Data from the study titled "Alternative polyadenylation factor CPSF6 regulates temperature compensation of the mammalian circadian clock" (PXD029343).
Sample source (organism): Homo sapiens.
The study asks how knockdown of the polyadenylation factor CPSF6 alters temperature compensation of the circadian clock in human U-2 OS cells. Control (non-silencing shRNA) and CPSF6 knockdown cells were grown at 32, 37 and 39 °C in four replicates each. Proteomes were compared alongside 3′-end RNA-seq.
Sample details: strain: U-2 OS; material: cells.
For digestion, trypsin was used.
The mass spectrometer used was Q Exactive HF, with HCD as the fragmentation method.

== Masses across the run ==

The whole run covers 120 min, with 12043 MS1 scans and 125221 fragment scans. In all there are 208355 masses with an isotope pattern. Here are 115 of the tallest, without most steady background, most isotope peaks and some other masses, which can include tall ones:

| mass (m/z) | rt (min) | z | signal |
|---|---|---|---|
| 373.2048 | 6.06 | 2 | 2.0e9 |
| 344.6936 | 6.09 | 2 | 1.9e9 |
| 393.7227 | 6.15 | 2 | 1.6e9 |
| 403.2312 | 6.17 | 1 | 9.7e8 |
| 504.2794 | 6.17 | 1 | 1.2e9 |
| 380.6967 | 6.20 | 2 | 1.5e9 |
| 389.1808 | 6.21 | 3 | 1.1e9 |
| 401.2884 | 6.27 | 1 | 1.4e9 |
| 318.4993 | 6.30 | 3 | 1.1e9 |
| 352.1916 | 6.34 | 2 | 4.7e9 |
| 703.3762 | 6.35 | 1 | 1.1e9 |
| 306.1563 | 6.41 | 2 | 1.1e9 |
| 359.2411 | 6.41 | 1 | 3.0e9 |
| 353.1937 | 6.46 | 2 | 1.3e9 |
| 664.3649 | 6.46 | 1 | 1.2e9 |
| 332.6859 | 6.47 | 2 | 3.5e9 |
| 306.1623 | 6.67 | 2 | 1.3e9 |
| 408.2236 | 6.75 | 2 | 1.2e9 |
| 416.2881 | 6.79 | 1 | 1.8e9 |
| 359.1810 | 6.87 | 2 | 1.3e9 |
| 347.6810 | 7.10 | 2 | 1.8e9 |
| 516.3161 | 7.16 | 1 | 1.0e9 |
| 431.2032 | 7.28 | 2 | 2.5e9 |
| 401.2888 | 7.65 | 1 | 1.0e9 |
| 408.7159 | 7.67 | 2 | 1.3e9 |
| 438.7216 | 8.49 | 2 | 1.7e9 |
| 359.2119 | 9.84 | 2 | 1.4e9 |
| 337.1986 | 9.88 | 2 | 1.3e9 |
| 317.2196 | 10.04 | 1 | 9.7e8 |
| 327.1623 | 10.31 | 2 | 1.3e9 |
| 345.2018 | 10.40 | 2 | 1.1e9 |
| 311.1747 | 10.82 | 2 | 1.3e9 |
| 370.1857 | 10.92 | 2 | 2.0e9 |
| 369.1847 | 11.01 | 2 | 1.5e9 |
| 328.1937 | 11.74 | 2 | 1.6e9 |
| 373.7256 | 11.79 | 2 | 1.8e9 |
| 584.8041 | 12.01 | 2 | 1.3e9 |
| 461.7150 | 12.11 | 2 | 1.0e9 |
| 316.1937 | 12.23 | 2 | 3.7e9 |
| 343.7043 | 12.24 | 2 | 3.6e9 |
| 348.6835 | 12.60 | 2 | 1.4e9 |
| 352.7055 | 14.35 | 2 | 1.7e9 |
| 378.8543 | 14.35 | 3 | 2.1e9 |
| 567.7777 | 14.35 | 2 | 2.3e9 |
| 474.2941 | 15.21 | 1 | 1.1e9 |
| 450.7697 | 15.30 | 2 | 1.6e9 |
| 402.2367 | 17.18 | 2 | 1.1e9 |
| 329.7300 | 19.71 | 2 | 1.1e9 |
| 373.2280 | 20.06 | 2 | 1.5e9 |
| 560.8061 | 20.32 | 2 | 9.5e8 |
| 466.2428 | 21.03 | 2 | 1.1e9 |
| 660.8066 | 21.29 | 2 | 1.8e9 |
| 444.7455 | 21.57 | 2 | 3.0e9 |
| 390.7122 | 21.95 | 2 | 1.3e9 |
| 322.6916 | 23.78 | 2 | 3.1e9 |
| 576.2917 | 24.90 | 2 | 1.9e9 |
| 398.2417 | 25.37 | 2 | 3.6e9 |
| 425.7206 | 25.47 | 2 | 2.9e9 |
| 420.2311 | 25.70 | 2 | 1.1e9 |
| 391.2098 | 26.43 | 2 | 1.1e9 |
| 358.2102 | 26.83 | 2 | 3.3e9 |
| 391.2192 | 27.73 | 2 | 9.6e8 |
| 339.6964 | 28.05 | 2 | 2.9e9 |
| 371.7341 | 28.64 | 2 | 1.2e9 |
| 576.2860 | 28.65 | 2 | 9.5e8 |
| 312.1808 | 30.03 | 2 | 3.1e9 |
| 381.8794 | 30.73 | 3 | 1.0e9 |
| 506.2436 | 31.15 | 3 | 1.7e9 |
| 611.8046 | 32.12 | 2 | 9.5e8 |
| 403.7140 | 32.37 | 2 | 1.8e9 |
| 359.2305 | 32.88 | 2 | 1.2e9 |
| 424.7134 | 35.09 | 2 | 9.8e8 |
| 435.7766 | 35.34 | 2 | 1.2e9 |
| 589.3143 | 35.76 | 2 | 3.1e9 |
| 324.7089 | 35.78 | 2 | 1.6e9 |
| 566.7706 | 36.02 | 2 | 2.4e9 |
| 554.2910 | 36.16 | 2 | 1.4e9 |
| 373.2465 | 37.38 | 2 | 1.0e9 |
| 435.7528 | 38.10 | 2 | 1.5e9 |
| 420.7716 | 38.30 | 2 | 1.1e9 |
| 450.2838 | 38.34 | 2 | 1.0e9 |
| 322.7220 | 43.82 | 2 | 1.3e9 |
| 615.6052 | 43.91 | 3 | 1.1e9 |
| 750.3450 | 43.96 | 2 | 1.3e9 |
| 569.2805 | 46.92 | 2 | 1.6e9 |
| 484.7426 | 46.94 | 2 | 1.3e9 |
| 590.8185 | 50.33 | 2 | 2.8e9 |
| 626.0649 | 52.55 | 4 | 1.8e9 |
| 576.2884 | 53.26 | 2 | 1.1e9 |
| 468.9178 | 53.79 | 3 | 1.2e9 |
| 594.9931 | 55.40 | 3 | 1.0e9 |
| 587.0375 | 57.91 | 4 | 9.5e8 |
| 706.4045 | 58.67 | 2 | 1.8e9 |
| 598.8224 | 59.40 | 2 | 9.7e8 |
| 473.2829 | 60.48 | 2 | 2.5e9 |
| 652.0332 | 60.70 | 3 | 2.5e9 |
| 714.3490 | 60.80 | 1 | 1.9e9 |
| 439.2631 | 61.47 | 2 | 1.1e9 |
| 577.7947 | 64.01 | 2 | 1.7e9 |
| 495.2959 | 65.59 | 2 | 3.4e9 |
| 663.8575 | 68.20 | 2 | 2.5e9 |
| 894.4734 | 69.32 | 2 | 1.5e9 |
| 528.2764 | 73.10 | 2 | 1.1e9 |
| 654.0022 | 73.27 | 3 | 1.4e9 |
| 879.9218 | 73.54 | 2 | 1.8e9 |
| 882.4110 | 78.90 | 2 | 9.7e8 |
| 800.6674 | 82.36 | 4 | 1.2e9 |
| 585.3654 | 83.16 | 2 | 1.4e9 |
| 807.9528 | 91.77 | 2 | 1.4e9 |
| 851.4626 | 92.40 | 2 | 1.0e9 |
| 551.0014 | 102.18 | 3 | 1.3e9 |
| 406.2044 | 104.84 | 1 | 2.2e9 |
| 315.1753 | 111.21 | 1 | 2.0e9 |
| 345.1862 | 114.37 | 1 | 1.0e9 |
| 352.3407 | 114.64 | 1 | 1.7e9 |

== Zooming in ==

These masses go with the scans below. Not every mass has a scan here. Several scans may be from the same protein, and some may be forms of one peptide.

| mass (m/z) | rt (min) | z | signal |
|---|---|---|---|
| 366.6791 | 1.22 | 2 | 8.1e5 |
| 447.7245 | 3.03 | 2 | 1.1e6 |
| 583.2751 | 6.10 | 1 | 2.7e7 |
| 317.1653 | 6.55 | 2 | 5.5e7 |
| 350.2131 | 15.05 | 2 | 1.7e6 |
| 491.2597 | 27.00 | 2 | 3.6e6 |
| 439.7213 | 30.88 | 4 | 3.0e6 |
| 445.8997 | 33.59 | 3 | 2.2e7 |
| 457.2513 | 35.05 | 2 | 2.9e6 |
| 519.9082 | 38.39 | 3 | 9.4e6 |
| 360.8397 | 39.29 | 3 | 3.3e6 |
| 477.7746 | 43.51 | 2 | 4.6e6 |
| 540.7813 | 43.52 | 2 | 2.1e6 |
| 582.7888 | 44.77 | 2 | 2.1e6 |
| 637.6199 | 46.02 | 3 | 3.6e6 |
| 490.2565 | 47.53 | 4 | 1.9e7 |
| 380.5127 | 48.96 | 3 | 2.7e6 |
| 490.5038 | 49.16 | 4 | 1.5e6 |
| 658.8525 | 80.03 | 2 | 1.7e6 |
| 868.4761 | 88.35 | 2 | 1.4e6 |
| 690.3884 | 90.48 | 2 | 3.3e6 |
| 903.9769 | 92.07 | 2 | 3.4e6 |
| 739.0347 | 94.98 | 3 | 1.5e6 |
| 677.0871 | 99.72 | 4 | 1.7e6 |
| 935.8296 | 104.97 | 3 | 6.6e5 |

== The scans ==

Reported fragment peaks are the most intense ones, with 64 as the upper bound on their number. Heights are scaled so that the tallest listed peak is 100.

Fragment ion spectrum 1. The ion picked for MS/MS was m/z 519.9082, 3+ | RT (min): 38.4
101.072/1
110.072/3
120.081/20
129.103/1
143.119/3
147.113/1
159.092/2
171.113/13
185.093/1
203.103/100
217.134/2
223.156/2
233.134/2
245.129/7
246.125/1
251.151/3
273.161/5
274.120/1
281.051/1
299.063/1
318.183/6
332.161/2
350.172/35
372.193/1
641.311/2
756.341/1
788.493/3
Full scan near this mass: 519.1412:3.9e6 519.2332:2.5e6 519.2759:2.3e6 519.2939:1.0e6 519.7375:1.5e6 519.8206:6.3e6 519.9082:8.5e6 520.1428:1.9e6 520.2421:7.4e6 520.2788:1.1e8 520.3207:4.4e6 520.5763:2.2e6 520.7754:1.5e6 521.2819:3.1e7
Hits:
1. GASWIDTADGSANHR, 0.60
Annotation: y6 at 641.311, y7 at 756.341, a2 at 101.072, immonium H at 110.072, immonium W at 159.092

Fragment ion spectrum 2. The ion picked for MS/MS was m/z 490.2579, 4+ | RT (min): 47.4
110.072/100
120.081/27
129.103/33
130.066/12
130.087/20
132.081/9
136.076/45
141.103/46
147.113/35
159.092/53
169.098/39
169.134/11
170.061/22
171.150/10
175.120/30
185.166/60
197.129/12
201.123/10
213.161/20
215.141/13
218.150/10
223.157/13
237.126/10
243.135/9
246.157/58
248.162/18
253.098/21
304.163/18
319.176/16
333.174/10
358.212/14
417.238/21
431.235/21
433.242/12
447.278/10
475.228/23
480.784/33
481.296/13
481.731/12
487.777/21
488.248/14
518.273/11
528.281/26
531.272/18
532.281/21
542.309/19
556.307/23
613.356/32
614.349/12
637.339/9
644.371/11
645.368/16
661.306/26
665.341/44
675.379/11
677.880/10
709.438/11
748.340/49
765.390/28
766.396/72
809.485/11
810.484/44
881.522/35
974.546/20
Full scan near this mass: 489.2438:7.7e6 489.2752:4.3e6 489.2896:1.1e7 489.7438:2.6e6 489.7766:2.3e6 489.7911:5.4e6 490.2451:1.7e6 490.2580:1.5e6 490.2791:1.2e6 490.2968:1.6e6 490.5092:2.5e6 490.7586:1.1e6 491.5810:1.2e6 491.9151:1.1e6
Hits:
1. ERLEHPVLHVSWNDAR, 0.99
Annotation: y1 at 175.120, y2 at 246.157, y4 at 475.228, y5 at 661.306, y6 at 748.340, b4 at 528.281, b5 at 665.341, b5++ at 333.174, b7++ at 431.235, b8 at 974.546, b8++ at 487.777, b9++ at 556.307, b11+++ at 433.242, immonium H at 110.072, immonium W at 159.092

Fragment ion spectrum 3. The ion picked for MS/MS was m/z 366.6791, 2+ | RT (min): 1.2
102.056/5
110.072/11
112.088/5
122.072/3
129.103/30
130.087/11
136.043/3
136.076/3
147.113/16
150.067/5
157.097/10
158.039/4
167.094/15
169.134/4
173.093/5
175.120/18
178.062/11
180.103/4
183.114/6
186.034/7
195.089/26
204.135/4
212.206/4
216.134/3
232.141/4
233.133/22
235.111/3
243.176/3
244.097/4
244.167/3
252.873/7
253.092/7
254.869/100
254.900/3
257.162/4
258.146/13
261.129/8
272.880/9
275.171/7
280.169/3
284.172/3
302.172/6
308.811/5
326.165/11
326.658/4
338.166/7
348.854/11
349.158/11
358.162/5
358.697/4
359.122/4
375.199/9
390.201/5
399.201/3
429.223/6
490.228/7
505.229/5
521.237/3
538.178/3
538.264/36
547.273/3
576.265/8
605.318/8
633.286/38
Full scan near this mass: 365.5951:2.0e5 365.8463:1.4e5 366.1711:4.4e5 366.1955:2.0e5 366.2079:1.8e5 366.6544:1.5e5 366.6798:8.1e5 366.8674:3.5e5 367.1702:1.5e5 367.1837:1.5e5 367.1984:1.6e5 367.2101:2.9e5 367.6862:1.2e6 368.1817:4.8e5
Hits:
1. VGADDQK, 0.90
Annotation: y1 at 147.113, y2 at 275.171, y3 at 390.201, y4 at 505.229, y5 at 576.265, y6 at 633.286, b2 at 157.097, y1-NH3 at 130.087, y2-H2O at 257.162, y2-NH3 at 258.146, a2 at 129.103, DDQ internal at 359.122

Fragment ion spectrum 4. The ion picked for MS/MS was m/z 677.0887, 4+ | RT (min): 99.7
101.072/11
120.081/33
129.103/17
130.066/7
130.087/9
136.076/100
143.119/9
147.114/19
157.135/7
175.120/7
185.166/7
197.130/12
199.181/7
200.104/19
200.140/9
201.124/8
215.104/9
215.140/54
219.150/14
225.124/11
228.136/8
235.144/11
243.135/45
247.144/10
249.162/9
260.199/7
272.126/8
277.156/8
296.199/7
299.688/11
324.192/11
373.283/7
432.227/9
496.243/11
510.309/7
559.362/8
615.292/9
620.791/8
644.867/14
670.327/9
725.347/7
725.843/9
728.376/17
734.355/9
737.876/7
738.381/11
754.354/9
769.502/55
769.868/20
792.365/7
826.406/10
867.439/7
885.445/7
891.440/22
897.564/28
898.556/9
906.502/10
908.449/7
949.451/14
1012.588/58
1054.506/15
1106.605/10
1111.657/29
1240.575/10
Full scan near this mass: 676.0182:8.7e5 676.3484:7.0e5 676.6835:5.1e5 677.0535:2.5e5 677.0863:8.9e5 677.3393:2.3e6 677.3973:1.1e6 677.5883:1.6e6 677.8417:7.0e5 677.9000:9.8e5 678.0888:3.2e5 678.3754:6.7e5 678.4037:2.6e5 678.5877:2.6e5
Hits:
1. VYTHNLYYLAQVYQHLEM(ox)FEK, 0.99
Annotation: y1 at 147.114, y7 at 949.451, y9 at 1240.575, y9++ at 620.791, y10++ at 670.327, y11++ at 734.355, y12++ at 769.868, b5 at 615.292, b6 at 728.376, b7 at 891.440, b8 at 1054.506, y1-H2O at 129.103, y1-NH3 at 130.087, y11-H2O++ at 725.347, y11-NH3++ at 725.843, y12-CH4SO++ at 737.876, a2 at 235.144, immonium Q at 101.072, immonium F at 120.081, immonium Y at 136.076, y12-CH4SO++ isotope at 738.381
Apparently also in the isolation window: ELVDGAPLWLLK (2+), giving b2 at 243.135, y2 at 260.199, y3 at 373.283, y4 at 559.362, y6 at 769.502, y8 at 897.564, y9 at 1012.588, y10 at 1111.657

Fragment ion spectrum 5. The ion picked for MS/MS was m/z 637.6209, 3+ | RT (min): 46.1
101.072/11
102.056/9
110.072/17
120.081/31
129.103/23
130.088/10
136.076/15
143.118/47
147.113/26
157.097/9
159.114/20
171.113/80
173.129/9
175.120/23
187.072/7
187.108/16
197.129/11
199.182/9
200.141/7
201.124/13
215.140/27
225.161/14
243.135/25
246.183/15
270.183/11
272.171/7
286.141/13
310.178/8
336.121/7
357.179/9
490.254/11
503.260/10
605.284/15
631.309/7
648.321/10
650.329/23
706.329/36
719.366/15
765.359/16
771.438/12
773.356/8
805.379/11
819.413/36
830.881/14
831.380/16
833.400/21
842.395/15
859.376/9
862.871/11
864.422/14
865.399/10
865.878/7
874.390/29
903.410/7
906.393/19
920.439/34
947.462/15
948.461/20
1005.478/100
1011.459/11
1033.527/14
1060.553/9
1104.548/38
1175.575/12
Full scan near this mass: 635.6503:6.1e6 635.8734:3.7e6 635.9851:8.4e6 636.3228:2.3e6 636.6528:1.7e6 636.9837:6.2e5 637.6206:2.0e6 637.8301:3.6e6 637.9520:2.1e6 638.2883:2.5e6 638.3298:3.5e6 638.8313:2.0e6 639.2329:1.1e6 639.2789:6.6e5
Hits:
1. VSDNM(ox)SHLM(ox)VDFAQER, 0.99
Annotation: y1 at 175.120, y4 at 503.260, y5 at 650.329, y6 at 765.359, y7 at 864.422, y8 at 1011.459, y10++ at 631.309, y14++ at 862.871, y15++ at 906.393, b2 at 187.108, y8-CH4SO at 947.462, y9-CH4SO at 1060.553, y14-CH4SO++ at 830.881, y15-CH4SO++ at 874.390, a2 at 159.114, immonium Q at 101.072, immonium E at 102.056, immonium H at 110.072, immonium F at 120.081, y14-CH4SO++ isotope at 831.380
Apparently also in the isolation window: VAVGELTDEDVK (2+), giving y1 at 147.113, b2 at 171.113, y2 at 246.183, b3 at 270.183, y4 at 490.254, y5 at 605.284, y6 at 706.329, y7 at 819.413, y8 at 948.461, y9 at 1005.478, y10 at 1104.548

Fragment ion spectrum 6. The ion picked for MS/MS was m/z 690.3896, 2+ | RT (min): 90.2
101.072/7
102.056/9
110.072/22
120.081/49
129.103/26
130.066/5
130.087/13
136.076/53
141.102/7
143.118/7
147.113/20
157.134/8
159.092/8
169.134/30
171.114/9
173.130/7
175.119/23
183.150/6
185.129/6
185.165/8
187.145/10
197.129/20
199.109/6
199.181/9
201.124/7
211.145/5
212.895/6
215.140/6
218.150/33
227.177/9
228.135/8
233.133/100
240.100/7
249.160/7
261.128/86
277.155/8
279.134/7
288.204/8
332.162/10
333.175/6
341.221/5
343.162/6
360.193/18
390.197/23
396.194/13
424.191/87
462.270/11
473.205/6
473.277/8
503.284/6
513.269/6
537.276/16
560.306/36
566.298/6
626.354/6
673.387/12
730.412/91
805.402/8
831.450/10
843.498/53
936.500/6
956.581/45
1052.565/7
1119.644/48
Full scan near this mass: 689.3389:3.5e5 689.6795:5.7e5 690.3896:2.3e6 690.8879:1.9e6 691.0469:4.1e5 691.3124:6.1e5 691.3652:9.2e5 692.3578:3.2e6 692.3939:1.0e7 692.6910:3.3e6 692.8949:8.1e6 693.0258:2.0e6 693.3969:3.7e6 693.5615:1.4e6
Hits:
1. M(ox)LYLIGLGLGDAK, 0.99
Annotation: y1 at 147.113, y2 at 218.150, y3 at 333.175, y4 at 390.197, y5 at 503.284, y6 at 560.306, y7 at 673.387, y8 at 730.412, y9 at 843.498, y10 at 956.581, y11 at 1119.644, b2 at 261.128, b3 at 424.191, b4 at 537.276, y1-H2O at 129.103, y1-NH3 at 130.087, y2-NH3 at 201.124, b2-CH4SO at 197.129, b3-CH4SO at 360.193, b4-CH4SO at 473.277, a2 at 233.133, a3 at 396.194, IG-CO internal at 143.118, IG internal at 171.114, LI-CO internal at 199.181, LI internal at 227.177, GLG internal at 228.135, LY-CO internal at 249.160, LY internal at 277.155, IGLG internal at 341.221, GLGD internal at 343.162, immonium Y at 136.076

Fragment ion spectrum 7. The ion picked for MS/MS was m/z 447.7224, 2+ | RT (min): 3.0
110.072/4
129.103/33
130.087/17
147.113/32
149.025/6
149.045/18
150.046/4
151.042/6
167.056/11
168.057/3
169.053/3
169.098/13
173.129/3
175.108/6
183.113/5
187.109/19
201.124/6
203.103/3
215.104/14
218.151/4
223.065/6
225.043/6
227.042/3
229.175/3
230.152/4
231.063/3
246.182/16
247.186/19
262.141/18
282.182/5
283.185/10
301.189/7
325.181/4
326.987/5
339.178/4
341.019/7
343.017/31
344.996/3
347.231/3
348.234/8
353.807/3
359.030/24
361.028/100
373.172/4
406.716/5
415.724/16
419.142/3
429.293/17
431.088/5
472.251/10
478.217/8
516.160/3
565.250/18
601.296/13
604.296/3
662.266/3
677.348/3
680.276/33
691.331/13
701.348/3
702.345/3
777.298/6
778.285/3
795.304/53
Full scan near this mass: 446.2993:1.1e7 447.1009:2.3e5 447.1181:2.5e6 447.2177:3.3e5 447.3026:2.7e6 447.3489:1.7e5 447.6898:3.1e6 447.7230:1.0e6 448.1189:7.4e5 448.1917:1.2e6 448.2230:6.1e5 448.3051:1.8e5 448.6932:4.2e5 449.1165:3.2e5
Hits:
1. TTSSTDGPK with an M+1 precursor, 0.65
Annotation: y1 at 147.113, y3 at 301.189, y6 at 604.296, y7 at 691.331, b2 at 203.103, b5 at 478.217, y1-H2O at 129.103, y1-NH3 at 130.087, a2 at 175.108, a3 at 262.141

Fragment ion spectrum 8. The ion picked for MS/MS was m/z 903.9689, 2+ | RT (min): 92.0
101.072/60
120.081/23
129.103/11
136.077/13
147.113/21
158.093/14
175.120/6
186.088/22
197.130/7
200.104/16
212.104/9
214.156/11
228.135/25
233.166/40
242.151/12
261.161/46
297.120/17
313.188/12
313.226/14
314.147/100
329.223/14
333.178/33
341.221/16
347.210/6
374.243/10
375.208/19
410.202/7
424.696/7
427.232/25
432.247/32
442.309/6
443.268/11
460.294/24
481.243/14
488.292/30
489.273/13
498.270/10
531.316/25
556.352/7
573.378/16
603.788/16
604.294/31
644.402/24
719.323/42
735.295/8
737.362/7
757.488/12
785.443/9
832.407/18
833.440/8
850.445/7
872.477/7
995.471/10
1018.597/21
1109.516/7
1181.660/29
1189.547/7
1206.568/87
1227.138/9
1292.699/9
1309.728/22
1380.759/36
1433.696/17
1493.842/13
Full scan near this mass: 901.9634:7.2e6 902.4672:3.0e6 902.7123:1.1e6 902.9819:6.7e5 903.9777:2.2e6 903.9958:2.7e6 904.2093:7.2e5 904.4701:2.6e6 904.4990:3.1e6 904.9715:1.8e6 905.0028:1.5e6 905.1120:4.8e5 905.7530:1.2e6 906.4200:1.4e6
Hits:
1. QLHVM(ox)DETHVINQVK, 0.80
2. QLVHM(ox)DETHVINQVK, 0.10
Two adjacent residues could be the other way round.
Annotation for the leading candidate: y1 at 147.113, y3 at 374.243, y4 at 488.292, b2 at 242.151, b10 at 1206.568, b10++ at 603.788, b12 at 1433.696, y1-H2O at 129.103, b10-NH3 at 1189.547, a1 at 101.072, a2 at 214.156
Apparently also in the isolation window: NAQLAQYNFILVVGEK (2+), giving b2 at 186.088, b3 at 314.147, y3 at 333.178, b4 at 427.232, y4 at 432.247, b5 at 498.270, y5 at 531.316, y6 at 644.402, y7 at 757.488, y9 at 1018.597, y10 at 1181.660, y11 at 1309.728, y12 at 1380.759, y13 at 1493.842

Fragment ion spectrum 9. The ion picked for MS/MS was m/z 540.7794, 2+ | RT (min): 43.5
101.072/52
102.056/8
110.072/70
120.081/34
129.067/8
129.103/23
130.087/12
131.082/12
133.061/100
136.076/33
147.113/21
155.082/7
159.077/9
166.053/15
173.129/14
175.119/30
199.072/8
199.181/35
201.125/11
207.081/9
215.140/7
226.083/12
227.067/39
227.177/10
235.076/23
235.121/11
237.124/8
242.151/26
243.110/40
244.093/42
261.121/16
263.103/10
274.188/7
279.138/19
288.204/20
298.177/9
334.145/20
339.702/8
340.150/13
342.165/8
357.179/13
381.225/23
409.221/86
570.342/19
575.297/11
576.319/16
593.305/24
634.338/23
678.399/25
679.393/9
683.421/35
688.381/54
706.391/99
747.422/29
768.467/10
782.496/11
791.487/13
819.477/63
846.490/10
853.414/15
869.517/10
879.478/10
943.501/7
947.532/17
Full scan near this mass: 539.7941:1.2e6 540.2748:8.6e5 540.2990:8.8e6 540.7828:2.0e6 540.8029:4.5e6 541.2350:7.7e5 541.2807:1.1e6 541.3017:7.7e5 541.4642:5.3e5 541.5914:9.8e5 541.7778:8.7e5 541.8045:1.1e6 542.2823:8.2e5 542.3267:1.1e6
Hits:
1. M(ox)SVLNM(ox)VVR, 0.90
Annotation: y1 at 175.119, y2 at 274.188, y5 at 634.338, y6 at 747.422, y7 at 846.490, b2 at 235.076, b3 at 334.145, y5-CH4SO at 570.342, y6-CH4SO at 683.421, y7-CH4SO at 782.496, a2 at 207.081

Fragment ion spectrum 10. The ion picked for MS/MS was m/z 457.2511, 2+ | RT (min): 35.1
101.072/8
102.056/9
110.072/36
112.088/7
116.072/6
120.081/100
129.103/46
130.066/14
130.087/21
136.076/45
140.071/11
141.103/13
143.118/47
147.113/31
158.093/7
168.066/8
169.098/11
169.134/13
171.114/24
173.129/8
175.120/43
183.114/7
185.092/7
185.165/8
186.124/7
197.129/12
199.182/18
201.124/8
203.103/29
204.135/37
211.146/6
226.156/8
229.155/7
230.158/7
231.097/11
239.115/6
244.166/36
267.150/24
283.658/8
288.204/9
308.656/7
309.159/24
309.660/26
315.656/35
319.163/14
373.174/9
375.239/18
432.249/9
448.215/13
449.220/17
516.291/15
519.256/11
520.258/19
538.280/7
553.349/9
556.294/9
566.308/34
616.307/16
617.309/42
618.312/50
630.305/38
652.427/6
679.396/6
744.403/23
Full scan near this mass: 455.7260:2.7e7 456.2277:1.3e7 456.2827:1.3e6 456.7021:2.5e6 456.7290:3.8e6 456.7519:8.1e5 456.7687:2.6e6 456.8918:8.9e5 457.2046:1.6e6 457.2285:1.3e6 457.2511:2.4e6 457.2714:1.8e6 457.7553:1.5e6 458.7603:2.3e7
Hits:
1. GILPM(ox)NPR, 0.90
Annotation: y1 at 175.120, y5 at 630.305, y5++ at 315.656, b2 at 171.114, y1-NH3 at 158.093, y5-CH4SO at 566.308, y5-CH4SO++ at 283.658, a2 at 143.118, immonium R-NH3 at 112.088

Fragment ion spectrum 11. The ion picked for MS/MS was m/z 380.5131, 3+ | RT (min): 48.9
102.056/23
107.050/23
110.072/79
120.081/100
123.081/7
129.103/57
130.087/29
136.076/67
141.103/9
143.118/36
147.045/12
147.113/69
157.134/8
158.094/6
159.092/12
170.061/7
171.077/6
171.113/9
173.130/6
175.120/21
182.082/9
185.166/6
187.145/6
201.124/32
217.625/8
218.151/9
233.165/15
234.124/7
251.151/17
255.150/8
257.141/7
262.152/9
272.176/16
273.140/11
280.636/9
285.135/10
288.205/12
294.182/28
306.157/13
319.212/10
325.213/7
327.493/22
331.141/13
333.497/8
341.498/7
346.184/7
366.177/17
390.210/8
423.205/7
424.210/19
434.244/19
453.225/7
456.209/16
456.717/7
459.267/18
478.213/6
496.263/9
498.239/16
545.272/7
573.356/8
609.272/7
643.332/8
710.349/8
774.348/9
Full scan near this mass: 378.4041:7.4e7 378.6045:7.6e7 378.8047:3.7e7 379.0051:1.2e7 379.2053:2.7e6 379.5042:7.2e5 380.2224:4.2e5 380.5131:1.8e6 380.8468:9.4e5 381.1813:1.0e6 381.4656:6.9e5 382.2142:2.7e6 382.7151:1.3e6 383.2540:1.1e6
Hits:
1. DLHFEGM(ox)FK, 0.99
Annotation: y1 at 147.113, y2 at 294.182, y4 at 498.239, y6 at 774.348, y7++ at 456.209, b3 at 366.177, y1-H2O at 129.103, y1-NH3 at 130.087, y3-H2O at 423.205, y4-CH4SO at 434.244, y5-H2O at 609.272, y6-CH4SO at 710.349, y7-CH4SO++ at 424.210, a2 at 201.124, immonium E at 102.056, immonium H at 110.072, immonium F at 120.081

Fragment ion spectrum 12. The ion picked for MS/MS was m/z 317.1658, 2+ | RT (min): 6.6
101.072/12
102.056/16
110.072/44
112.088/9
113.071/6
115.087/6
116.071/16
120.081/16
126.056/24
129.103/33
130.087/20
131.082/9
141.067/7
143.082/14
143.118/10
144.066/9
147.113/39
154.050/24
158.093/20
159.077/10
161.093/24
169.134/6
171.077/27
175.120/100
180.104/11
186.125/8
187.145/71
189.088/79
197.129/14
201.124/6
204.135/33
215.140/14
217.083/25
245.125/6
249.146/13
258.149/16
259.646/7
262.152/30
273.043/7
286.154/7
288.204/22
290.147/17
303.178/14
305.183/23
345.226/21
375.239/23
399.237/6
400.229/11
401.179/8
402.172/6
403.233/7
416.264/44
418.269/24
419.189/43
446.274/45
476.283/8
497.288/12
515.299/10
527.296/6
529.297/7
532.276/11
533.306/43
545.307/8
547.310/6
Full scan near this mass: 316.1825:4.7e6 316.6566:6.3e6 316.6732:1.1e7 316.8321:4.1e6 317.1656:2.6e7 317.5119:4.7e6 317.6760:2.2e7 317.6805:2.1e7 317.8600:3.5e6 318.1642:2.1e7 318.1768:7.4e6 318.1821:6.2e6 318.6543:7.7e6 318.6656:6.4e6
Hits:
1. TSSPGGK, 0.90
Annotation: y1 at 147.113, y2 at 204.135, y6 at 532.276, b2 at 189.088, y1-H2O at 129.103, y1-NH3 at 130.087, y2-H2O at 186.125, b2-H2O at 171.077, a2 at 161.093

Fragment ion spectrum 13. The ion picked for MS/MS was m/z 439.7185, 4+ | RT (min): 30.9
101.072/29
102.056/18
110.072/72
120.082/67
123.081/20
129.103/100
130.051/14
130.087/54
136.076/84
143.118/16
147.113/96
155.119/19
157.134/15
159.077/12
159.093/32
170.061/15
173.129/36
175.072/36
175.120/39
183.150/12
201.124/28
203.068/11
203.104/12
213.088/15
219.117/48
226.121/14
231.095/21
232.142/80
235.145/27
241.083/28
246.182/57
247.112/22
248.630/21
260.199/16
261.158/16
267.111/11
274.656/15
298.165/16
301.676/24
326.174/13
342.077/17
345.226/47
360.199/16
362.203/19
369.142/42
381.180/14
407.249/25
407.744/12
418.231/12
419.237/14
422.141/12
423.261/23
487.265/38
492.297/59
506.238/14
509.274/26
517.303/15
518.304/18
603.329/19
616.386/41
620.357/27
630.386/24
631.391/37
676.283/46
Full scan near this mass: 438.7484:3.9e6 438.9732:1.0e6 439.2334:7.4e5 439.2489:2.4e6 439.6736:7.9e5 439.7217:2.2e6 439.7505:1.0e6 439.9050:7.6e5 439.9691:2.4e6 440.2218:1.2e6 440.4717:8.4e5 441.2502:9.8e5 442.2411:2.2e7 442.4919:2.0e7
Hits:
1. KLDEWHEHTAFTNK, 0.90
Annotation: y1 at 147.113, y2 at 261.158, y3 at 362.203, y4 at 509.274, y1-H2O at 129.103, y1-NH3 at 130.087, immonium E at 102.056, immonium H at 110.072, immonium F at 120.082, immonium W at 159.093

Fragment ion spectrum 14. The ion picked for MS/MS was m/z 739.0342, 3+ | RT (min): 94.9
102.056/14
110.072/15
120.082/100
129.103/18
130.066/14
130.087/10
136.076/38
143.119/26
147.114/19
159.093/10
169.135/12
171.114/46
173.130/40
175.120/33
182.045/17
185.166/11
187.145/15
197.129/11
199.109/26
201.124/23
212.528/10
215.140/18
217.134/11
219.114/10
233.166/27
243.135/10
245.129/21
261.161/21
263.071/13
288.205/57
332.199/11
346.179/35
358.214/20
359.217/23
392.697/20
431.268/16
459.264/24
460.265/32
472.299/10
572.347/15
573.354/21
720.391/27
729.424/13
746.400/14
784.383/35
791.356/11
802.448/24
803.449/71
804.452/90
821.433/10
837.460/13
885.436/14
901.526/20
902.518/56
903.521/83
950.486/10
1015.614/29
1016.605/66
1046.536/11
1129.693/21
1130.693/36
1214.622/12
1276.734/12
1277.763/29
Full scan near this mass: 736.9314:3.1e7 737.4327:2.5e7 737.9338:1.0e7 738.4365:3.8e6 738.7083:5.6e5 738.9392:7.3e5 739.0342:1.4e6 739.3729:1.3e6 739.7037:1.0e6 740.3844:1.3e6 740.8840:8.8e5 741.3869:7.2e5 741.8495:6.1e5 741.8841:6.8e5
Hits:
1. AVAGEFSEPVTLETPAFM(ox)FR, 0.90
Annotation: y1 at 175.120, y6 at 784.383, y6++ at 392.697, y7 at 885.436, b2 at 171.114, b8 at 791.356, y6-CH4SO at 720.391, y7-CH4SO at 821.433, a2 at 143.119, immonium E at 102.056, immonium F at 120.082

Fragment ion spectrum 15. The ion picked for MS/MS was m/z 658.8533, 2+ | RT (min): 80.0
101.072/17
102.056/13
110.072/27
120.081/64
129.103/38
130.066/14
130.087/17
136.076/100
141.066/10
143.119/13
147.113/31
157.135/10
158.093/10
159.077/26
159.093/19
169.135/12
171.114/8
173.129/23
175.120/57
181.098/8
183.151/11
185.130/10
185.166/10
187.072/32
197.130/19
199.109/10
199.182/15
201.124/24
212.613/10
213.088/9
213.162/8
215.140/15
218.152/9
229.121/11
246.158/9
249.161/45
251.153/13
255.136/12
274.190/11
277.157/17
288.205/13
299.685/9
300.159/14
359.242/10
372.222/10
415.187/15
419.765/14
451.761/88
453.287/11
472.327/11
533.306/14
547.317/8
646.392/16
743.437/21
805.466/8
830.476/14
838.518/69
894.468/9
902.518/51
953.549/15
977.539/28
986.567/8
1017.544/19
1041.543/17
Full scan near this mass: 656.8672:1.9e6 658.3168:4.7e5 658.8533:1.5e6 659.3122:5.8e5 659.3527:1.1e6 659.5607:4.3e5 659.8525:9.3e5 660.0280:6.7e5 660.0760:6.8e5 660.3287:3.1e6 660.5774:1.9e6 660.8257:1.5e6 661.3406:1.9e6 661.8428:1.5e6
Hits:
1. N(deam)ALDPM(ox)SVLLAR, 0.98
Annotation: y1 at 175.120, y2 at 246.158, y3 at 359.242, y4 at 472.327, y7 at 805.466, y8 at 902.518, y8++ at 451.761, y9 at 1017.544, b2 at 187.072, b3 at 300.159, b4 at 415.187, y1-NH3 at 158.093, y8-CH4SO at 838.518, y8-CH4SO++ at 419.765, y9-CH4SO at 953.549, b9-CH4SO at 894.468, a2 at 159.077

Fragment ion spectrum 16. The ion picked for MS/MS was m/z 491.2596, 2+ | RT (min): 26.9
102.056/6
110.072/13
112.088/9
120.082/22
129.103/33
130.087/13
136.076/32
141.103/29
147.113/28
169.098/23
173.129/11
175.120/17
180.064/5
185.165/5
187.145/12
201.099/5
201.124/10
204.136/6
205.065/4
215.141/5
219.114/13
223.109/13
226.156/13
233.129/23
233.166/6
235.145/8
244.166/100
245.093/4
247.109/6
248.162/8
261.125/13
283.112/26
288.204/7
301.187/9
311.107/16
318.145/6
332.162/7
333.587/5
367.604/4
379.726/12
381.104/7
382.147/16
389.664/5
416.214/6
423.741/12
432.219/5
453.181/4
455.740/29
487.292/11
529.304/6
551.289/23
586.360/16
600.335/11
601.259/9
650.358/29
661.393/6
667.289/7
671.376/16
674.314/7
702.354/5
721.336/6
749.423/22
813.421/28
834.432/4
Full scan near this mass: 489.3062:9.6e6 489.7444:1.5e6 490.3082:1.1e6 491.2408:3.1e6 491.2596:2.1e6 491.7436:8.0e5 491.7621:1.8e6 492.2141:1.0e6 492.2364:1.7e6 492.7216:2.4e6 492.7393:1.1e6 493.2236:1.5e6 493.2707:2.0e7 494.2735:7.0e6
Hits:
1. APYVGM(ox)VTK, 0.99
Annotation: y1 at 147.113, y2 at 248.162, y5 at 551.289, y6 at 650.358, y7 at 813.421, y8++ at 455.740, b2 at 169.098, b3 at 332.162, y1-H2O at 129.103, y1-NH3 at 130.087, y5-CH4SO at 487.292, y6-CH4SO at 586.360, y7-CH4SO at 749.423, y8-CH4SO++ at 423.741, a2 at 141.103, immonium Y at 136.076

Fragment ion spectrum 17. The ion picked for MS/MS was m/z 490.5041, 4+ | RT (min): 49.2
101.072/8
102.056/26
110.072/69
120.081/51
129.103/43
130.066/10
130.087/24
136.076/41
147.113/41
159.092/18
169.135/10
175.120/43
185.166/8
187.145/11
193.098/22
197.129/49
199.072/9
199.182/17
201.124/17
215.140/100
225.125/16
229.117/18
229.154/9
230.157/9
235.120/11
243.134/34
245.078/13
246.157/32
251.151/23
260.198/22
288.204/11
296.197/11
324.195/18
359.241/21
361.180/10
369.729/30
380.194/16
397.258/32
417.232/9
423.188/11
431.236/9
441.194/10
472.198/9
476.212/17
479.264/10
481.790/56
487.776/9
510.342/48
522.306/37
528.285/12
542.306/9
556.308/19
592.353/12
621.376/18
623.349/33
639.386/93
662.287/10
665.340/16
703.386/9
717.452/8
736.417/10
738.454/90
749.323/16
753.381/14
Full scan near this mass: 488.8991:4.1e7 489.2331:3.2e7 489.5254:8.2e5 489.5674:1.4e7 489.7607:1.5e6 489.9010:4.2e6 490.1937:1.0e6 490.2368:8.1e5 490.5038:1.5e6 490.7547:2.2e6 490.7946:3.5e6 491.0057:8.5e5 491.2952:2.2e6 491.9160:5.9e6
Compared with scan 2, the neutral mass is about 0.98 Da heavier. Shared peaks include that scan's b4, b5, b7++, b8++, b9++, y1 and y2. Shifted by that mass: that scan's y4 to 476.212, y5 to 662.287, y6 to 749.323.
Hits:
1. ERLEHPVLHVSWN(deam)DAR, 0.98
Annotation: y1 at 175.120, y2 at 246.157, y3 at 361.180, y4 at 476.212, y5 at 662.287, y6 at 749.323, b4 at 528.285, b5 at 665.340, b7++ at 431.236, b8++ at 487.776, b9++ at 556.308, b8-NH3++ at 479.264, a1 at 102.056, LEH internal at 380.194, immonium H at 110.072, immonium W at 159.092

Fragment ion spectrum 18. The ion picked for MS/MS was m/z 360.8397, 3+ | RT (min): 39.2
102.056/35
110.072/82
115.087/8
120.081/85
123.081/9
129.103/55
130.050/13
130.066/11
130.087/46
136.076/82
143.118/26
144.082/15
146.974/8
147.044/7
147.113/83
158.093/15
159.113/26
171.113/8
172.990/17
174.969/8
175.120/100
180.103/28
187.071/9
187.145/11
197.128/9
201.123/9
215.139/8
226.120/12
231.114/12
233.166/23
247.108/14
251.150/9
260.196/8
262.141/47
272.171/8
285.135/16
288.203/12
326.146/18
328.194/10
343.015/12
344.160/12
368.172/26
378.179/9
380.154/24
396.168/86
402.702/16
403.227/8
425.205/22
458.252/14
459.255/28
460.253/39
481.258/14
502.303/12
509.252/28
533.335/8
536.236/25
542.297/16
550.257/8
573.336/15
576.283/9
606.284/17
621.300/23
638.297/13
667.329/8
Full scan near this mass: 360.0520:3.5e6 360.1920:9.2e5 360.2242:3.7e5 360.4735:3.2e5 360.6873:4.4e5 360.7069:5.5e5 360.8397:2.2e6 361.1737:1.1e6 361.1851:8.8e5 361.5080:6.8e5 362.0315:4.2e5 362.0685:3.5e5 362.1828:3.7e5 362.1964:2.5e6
Hits:
1. EFHLEYDK, 0.99
Annotation: y1 at 147.113, y2 at 262.141, y3 at 425.205, y5 at 667.329, y6++ at 402.702, y1-H2O at 129.103, y1-NH3 at 130.087, y4-H2O at 536.236, b3-H2O at 396.168, b4-H2O at 509.252, b5-H2O at 638.297, a1 at 102.056, HL internal at 251.150, FH internal at 285.135, immonium H at 110.072, immonium F at 120.081, immonium Y at 136.076

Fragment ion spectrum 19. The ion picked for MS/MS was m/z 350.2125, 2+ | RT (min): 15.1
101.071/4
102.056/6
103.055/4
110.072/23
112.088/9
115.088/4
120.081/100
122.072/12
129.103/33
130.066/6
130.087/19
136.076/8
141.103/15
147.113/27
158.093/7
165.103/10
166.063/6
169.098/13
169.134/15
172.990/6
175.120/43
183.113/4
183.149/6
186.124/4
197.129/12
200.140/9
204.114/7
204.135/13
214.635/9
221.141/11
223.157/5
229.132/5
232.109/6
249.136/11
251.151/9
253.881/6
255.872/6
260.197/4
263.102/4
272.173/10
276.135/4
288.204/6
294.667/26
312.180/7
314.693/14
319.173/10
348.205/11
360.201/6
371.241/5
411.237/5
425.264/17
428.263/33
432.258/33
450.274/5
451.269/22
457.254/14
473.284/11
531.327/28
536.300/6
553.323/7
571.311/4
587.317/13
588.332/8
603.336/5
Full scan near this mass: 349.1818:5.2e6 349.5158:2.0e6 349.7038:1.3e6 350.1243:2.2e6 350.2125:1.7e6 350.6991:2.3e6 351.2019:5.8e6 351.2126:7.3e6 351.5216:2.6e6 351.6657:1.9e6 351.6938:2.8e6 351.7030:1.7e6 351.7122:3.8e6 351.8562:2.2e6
Hits:
1. APVLSGR, 0.98
Annotation: y1 at 175.120, y3 at 319.173, y4 at 432.258, y5 at 531.327, y6++ at 314.693, b2 at 169.098, y1-NH3 at 158.093, b5-H2O at 450.274, a2 at 141.103, immonium R-NH3 at 112.088

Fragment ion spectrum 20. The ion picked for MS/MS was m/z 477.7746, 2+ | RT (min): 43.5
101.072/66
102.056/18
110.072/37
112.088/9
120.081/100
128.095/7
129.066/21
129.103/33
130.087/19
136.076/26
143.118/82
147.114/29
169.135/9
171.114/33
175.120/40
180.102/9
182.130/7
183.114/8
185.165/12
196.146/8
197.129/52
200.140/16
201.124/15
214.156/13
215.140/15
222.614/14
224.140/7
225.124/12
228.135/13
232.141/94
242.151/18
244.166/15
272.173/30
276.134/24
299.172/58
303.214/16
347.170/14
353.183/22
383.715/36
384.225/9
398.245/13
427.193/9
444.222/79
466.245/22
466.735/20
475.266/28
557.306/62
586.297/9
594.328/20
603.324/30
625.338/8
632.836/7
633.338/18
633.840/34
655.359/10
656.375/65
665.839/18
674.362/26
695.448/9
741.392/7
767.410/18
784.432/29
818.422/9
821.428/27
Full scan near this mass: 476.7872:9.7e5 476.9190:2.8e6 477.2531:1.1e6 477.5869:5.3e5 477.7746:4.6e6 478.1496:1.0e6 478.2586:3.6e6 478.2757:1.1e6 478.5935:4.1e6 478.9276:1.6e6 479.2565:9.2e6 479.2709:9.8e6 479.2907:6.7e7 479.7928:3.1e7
Hits:
1. GIQVLPDGR, 0.99
Annotation: y1 at 175.120, y2 at 232.141, y3 at 347.170, y4 at 444.222, y4++ at 222.614, y5 at 557.306, y6 at 656.375, y7 at 784.432, b2 at 171.114, b3 at 299.172, b4 at 398.245, y4-NH3 at 427.193, y7-NH3 at 767.410, y7-H2O++ at 383.715, a2 at 143.118, immonium Q at 101.072, immonium R-NH3 at 112.088
Apparently also in the isolation window: QIEIQFAQGDRK (3+), giving y1 at 147.114, b2 at 242.151, y2 at 303.214, y4 at 475.266, y5 at 603.324, y6 at 674.362, y7 at 821.428

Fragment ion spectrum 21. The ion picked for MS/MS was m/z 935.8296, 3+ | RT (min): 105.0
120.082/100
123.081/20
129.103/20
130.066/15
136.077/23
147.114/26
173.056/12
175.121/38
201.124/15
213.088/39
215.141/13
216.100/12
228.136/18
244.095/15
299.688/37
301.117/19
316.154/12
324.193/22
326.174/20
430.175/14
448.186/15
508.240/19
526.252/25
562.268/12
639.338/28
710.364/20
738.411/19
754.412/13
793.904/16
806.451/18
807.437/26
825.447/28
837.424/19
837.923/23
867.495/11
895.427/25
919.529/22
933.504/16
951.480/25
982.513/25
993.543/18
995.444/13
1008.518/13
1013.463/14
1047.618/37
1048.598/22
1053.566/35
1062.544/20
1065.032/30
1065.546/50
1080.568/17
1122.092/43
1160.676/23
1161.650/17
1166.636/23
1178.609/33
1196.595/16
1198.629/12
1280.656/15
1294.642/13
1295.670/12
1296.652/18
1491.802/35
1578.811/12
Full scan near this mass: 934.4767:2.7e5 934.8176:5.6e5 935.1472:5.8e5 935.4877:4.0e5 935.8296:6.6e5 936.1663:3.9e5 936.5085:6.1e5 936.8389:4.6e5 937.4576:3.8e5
Hits:
1. TPVQQLASPASFSPDILADIFELFAK, 0.90
Annotation: y1 at 147.114, y6 at 754.412, y7 at 867.495, y8 at 982.513, y9 at 1053.566, y10 at 1166.636, y13 at 1491.802, y14 at 1578.811, b7 at 738.411, b8 at 825.447, b10 at 993.543, b11 at 1080.568, y1-H2O at 129.103, y2-NH3 at 201.124, y17-H2O++ at 933.504, y24-NH3++ at 1295.670, b8-H2O at 807.437, b11-H2O at 1062.544, b13-H2O at 1296.652, immonium F at 120.082

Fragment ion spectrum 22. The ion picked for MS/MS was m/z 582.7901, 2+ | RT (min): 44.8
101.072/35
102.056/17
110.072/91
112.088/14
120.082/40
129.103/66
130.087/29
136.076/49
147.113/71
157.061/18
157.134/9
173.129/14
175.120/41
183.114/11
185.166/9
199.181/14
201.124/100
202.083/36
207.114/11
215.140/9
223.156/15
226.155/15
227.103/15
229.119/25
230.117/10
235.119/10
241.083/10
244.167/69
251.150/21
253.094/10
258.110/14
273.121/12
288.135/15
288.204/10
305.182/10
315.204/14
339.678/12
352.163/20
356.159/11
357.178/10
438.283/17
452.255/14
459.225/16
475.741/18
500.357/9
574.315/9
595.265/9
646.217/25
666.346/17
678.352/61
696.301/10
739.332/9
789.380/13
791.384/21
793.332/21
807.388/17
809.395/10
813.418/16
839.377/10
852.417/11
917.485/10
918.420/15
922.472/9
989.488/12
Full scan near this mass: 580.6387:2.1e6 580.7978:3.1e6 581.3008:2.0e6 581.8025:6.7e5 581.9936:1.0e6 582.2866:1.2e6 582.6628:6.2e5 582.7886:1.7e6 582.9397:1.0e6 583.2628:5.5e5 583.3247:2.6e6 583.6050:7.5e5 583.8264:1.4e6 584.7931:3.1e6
Hits:
1. DLQEPEFSAK with an M+1 precursor, 0.85
Annotation: y1 at 147.113, y3 at 305.182, y4 at 452.255, y6 at 678.352, y6++ at 339.678, y7 at 807.388, b2 at 229.119, b3 at 357.178, y1-H2O at 129.103, y1-NH3 at 130.087, y7-H2O at 789.380, y8-NH3 at 918.420, y8-H2O++ at 459.225, a2 at 201.124, immonium Q at 101.072, immonium E at 102.056, immonium F at 120.082

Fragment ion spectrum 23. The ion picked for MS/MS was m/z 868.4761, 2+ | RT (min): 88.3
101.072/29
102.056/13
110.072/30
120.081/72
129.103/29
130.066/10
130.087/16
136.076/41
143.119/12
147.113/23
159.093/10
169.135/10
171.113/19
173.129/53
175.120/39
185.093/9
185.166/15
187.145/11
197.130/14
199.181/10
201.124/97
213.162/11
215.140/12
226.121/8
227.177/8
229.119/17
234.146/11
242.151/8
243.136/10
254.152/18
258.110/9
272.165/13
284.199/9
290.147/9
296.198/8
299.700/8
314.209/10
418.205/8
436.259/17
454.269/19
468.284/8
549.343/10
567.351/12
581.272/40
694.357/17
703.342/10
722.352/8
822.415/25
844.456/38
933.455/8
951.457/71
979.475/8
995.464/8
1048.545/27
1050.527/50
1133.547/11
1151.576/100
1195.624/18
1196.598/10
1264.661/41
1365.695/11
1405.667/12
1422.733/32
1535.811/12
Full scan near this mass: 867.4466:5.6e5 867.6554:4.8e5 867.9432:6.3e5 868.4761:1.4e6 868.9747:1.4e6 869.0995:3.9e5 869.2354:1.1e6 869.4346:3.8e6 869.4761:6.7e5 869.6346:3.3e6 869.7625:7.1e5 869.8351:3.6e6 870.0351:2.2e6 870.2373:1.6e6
Hits:
1. SILGTLTVEQIYQDR, 0.90
Annotation: y1 at 175.120, y2 at 290.147, y3 at 418.205, y4 at 581.272, y5 at 694.357, y6 at 822.415, y7 at 951.457, y8 at 1050.527, y9 at 1151.576, y10 at 1264.661, y12 at 1422.733, y13 at 1535.811, b2 at 201.124, b3 at 314.209, y7-H2O at 933.455, b3-H2O at 296.198, b5-H2O at 454.269, b6-H2O at 567.351, a2 at 173.129, LG-CO internal at 143.119, LG internal at 171.113, TL-CO internal at 187.145, TL-H2O internal at 197.130, IL-CO internal at 199.181, TL internal at 215.140, IL internal at 227.177, VE internal at 229.119, QI internal at 242.151, EQ internal at 258.110, ILG internal at 284.199, immonium Q at 101.072, immonium E at 102.056, immonium Y at 136.076

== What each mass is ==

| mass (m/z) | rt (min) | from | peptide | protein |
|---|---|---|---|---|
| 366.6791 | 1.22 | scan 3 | VGADDQK | DPH5 |
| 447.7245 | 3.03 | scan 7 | TTSSTDGPK with an M+1 precursor (uncertain) | CNOT2, if the peptide is right |
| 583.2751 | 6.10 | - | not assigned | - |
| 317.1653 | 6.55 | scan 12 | TSSPGGK | RAPH1 |
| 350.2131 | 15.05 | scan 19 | APVLSGR | RAPH1 |
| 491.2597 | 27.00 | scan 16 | APYVGM(ox)VTK | CNOT2 |
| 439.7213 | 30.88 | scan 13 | KLDEWHEHTAFTNK | CMTR2 |
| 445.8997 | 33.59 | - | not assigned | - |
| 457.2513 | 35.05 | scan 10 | GILPM(ox)NPR | CNOT2 |
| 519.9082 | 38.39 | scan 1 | GASWIDTADGSANHR (uncertain) | SUMF2, if the peptide is right |
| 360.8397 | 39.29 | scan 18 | EFHLEYDK | CNOT2 |
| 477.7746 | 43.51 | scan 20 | GIQVLPDGR | CNOT2 |
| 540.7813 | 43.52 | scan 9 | M(ox)SVLNM(ox)VVR | TSR1 |
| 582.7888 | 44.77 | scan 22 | DLQEPEFSAK with an M+1 precursor | - |
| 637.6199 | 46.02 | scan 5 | VSDNM(ox)SHLM(ox)VDFAQER | FSD1 |
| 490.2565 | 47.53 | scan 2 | ERLEHPVLHVSWNDAR | SUMF2 |
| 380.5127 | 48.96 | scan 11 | DLHFEGM(ox)FK | EMC3 |
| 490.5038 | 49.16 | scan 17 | ERLEHPVLHVSWN(deam)DAR | SUMF2 |
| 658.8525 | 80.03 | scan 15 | N(deam)ALDPM(ox)SVLLAR | PRCP |
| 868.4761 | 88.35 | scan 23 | SILGTLTVEQIYQDR | FLOT2 |
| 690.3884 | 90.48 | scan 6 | M(ox)LYLIGLGLGDAK | DPH5 |
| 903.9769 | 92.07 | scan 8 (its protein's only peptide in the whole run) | QLHVM(ox)DETHVINQVK (uncertain) | ACTR6, if the peptide is right (rests on one peptide) |
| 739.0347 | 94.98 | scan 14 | AVAGEFSEPVTLETPAFM(ox)FR | FSD1 |
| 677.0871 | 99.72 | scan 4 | VYTHNLYYLAQVYQHLEM(ox)FEK | KIFBP |
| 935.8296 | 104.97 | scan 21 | TPVQQLASPASFSPDILADIFELFAK | CMTR2 |

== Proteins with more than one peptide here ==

- Scans 3 and 6: 2 peptides of Diphthine methyl ester synthase (DPH5, Q9H2P9). These scans cover residues 1-13 and 225-231 of its 285 residues.
- Scans 5 and 14: 2 peptides of Fibronectin type III and SPRY domain-containing protein 1 (FSD1, Q9BTV5). These scans cover residues 138-153 and 252-271 of its 496 residues.
- Scans 10, 16, 18 and 20: 4 peptides of CCR4-NOT transcription complex subunit 2 (CNOT2, Q9NZN8). These scans cover residues 130-137, 256-264, 334-342 and 513-520 of its 540 residues. Scan 7 may belong here too.
- Scans 12 and 19: 2 peptides of Ras-associated and pleckstrin homology domains-containing protein 1 (RAPH1, Q70E73). These scans cover residues 963-969 and 1050-1056 of its 1250 residues.
- Scans 13 and 21: 2 peptides of Cap-specific mRNA (nucleoside-2'-O-)-methyltransferase 2 (CMTR2, Q8IYT2). These scans cover residues 7-32 and 81-94 of its 770 residues.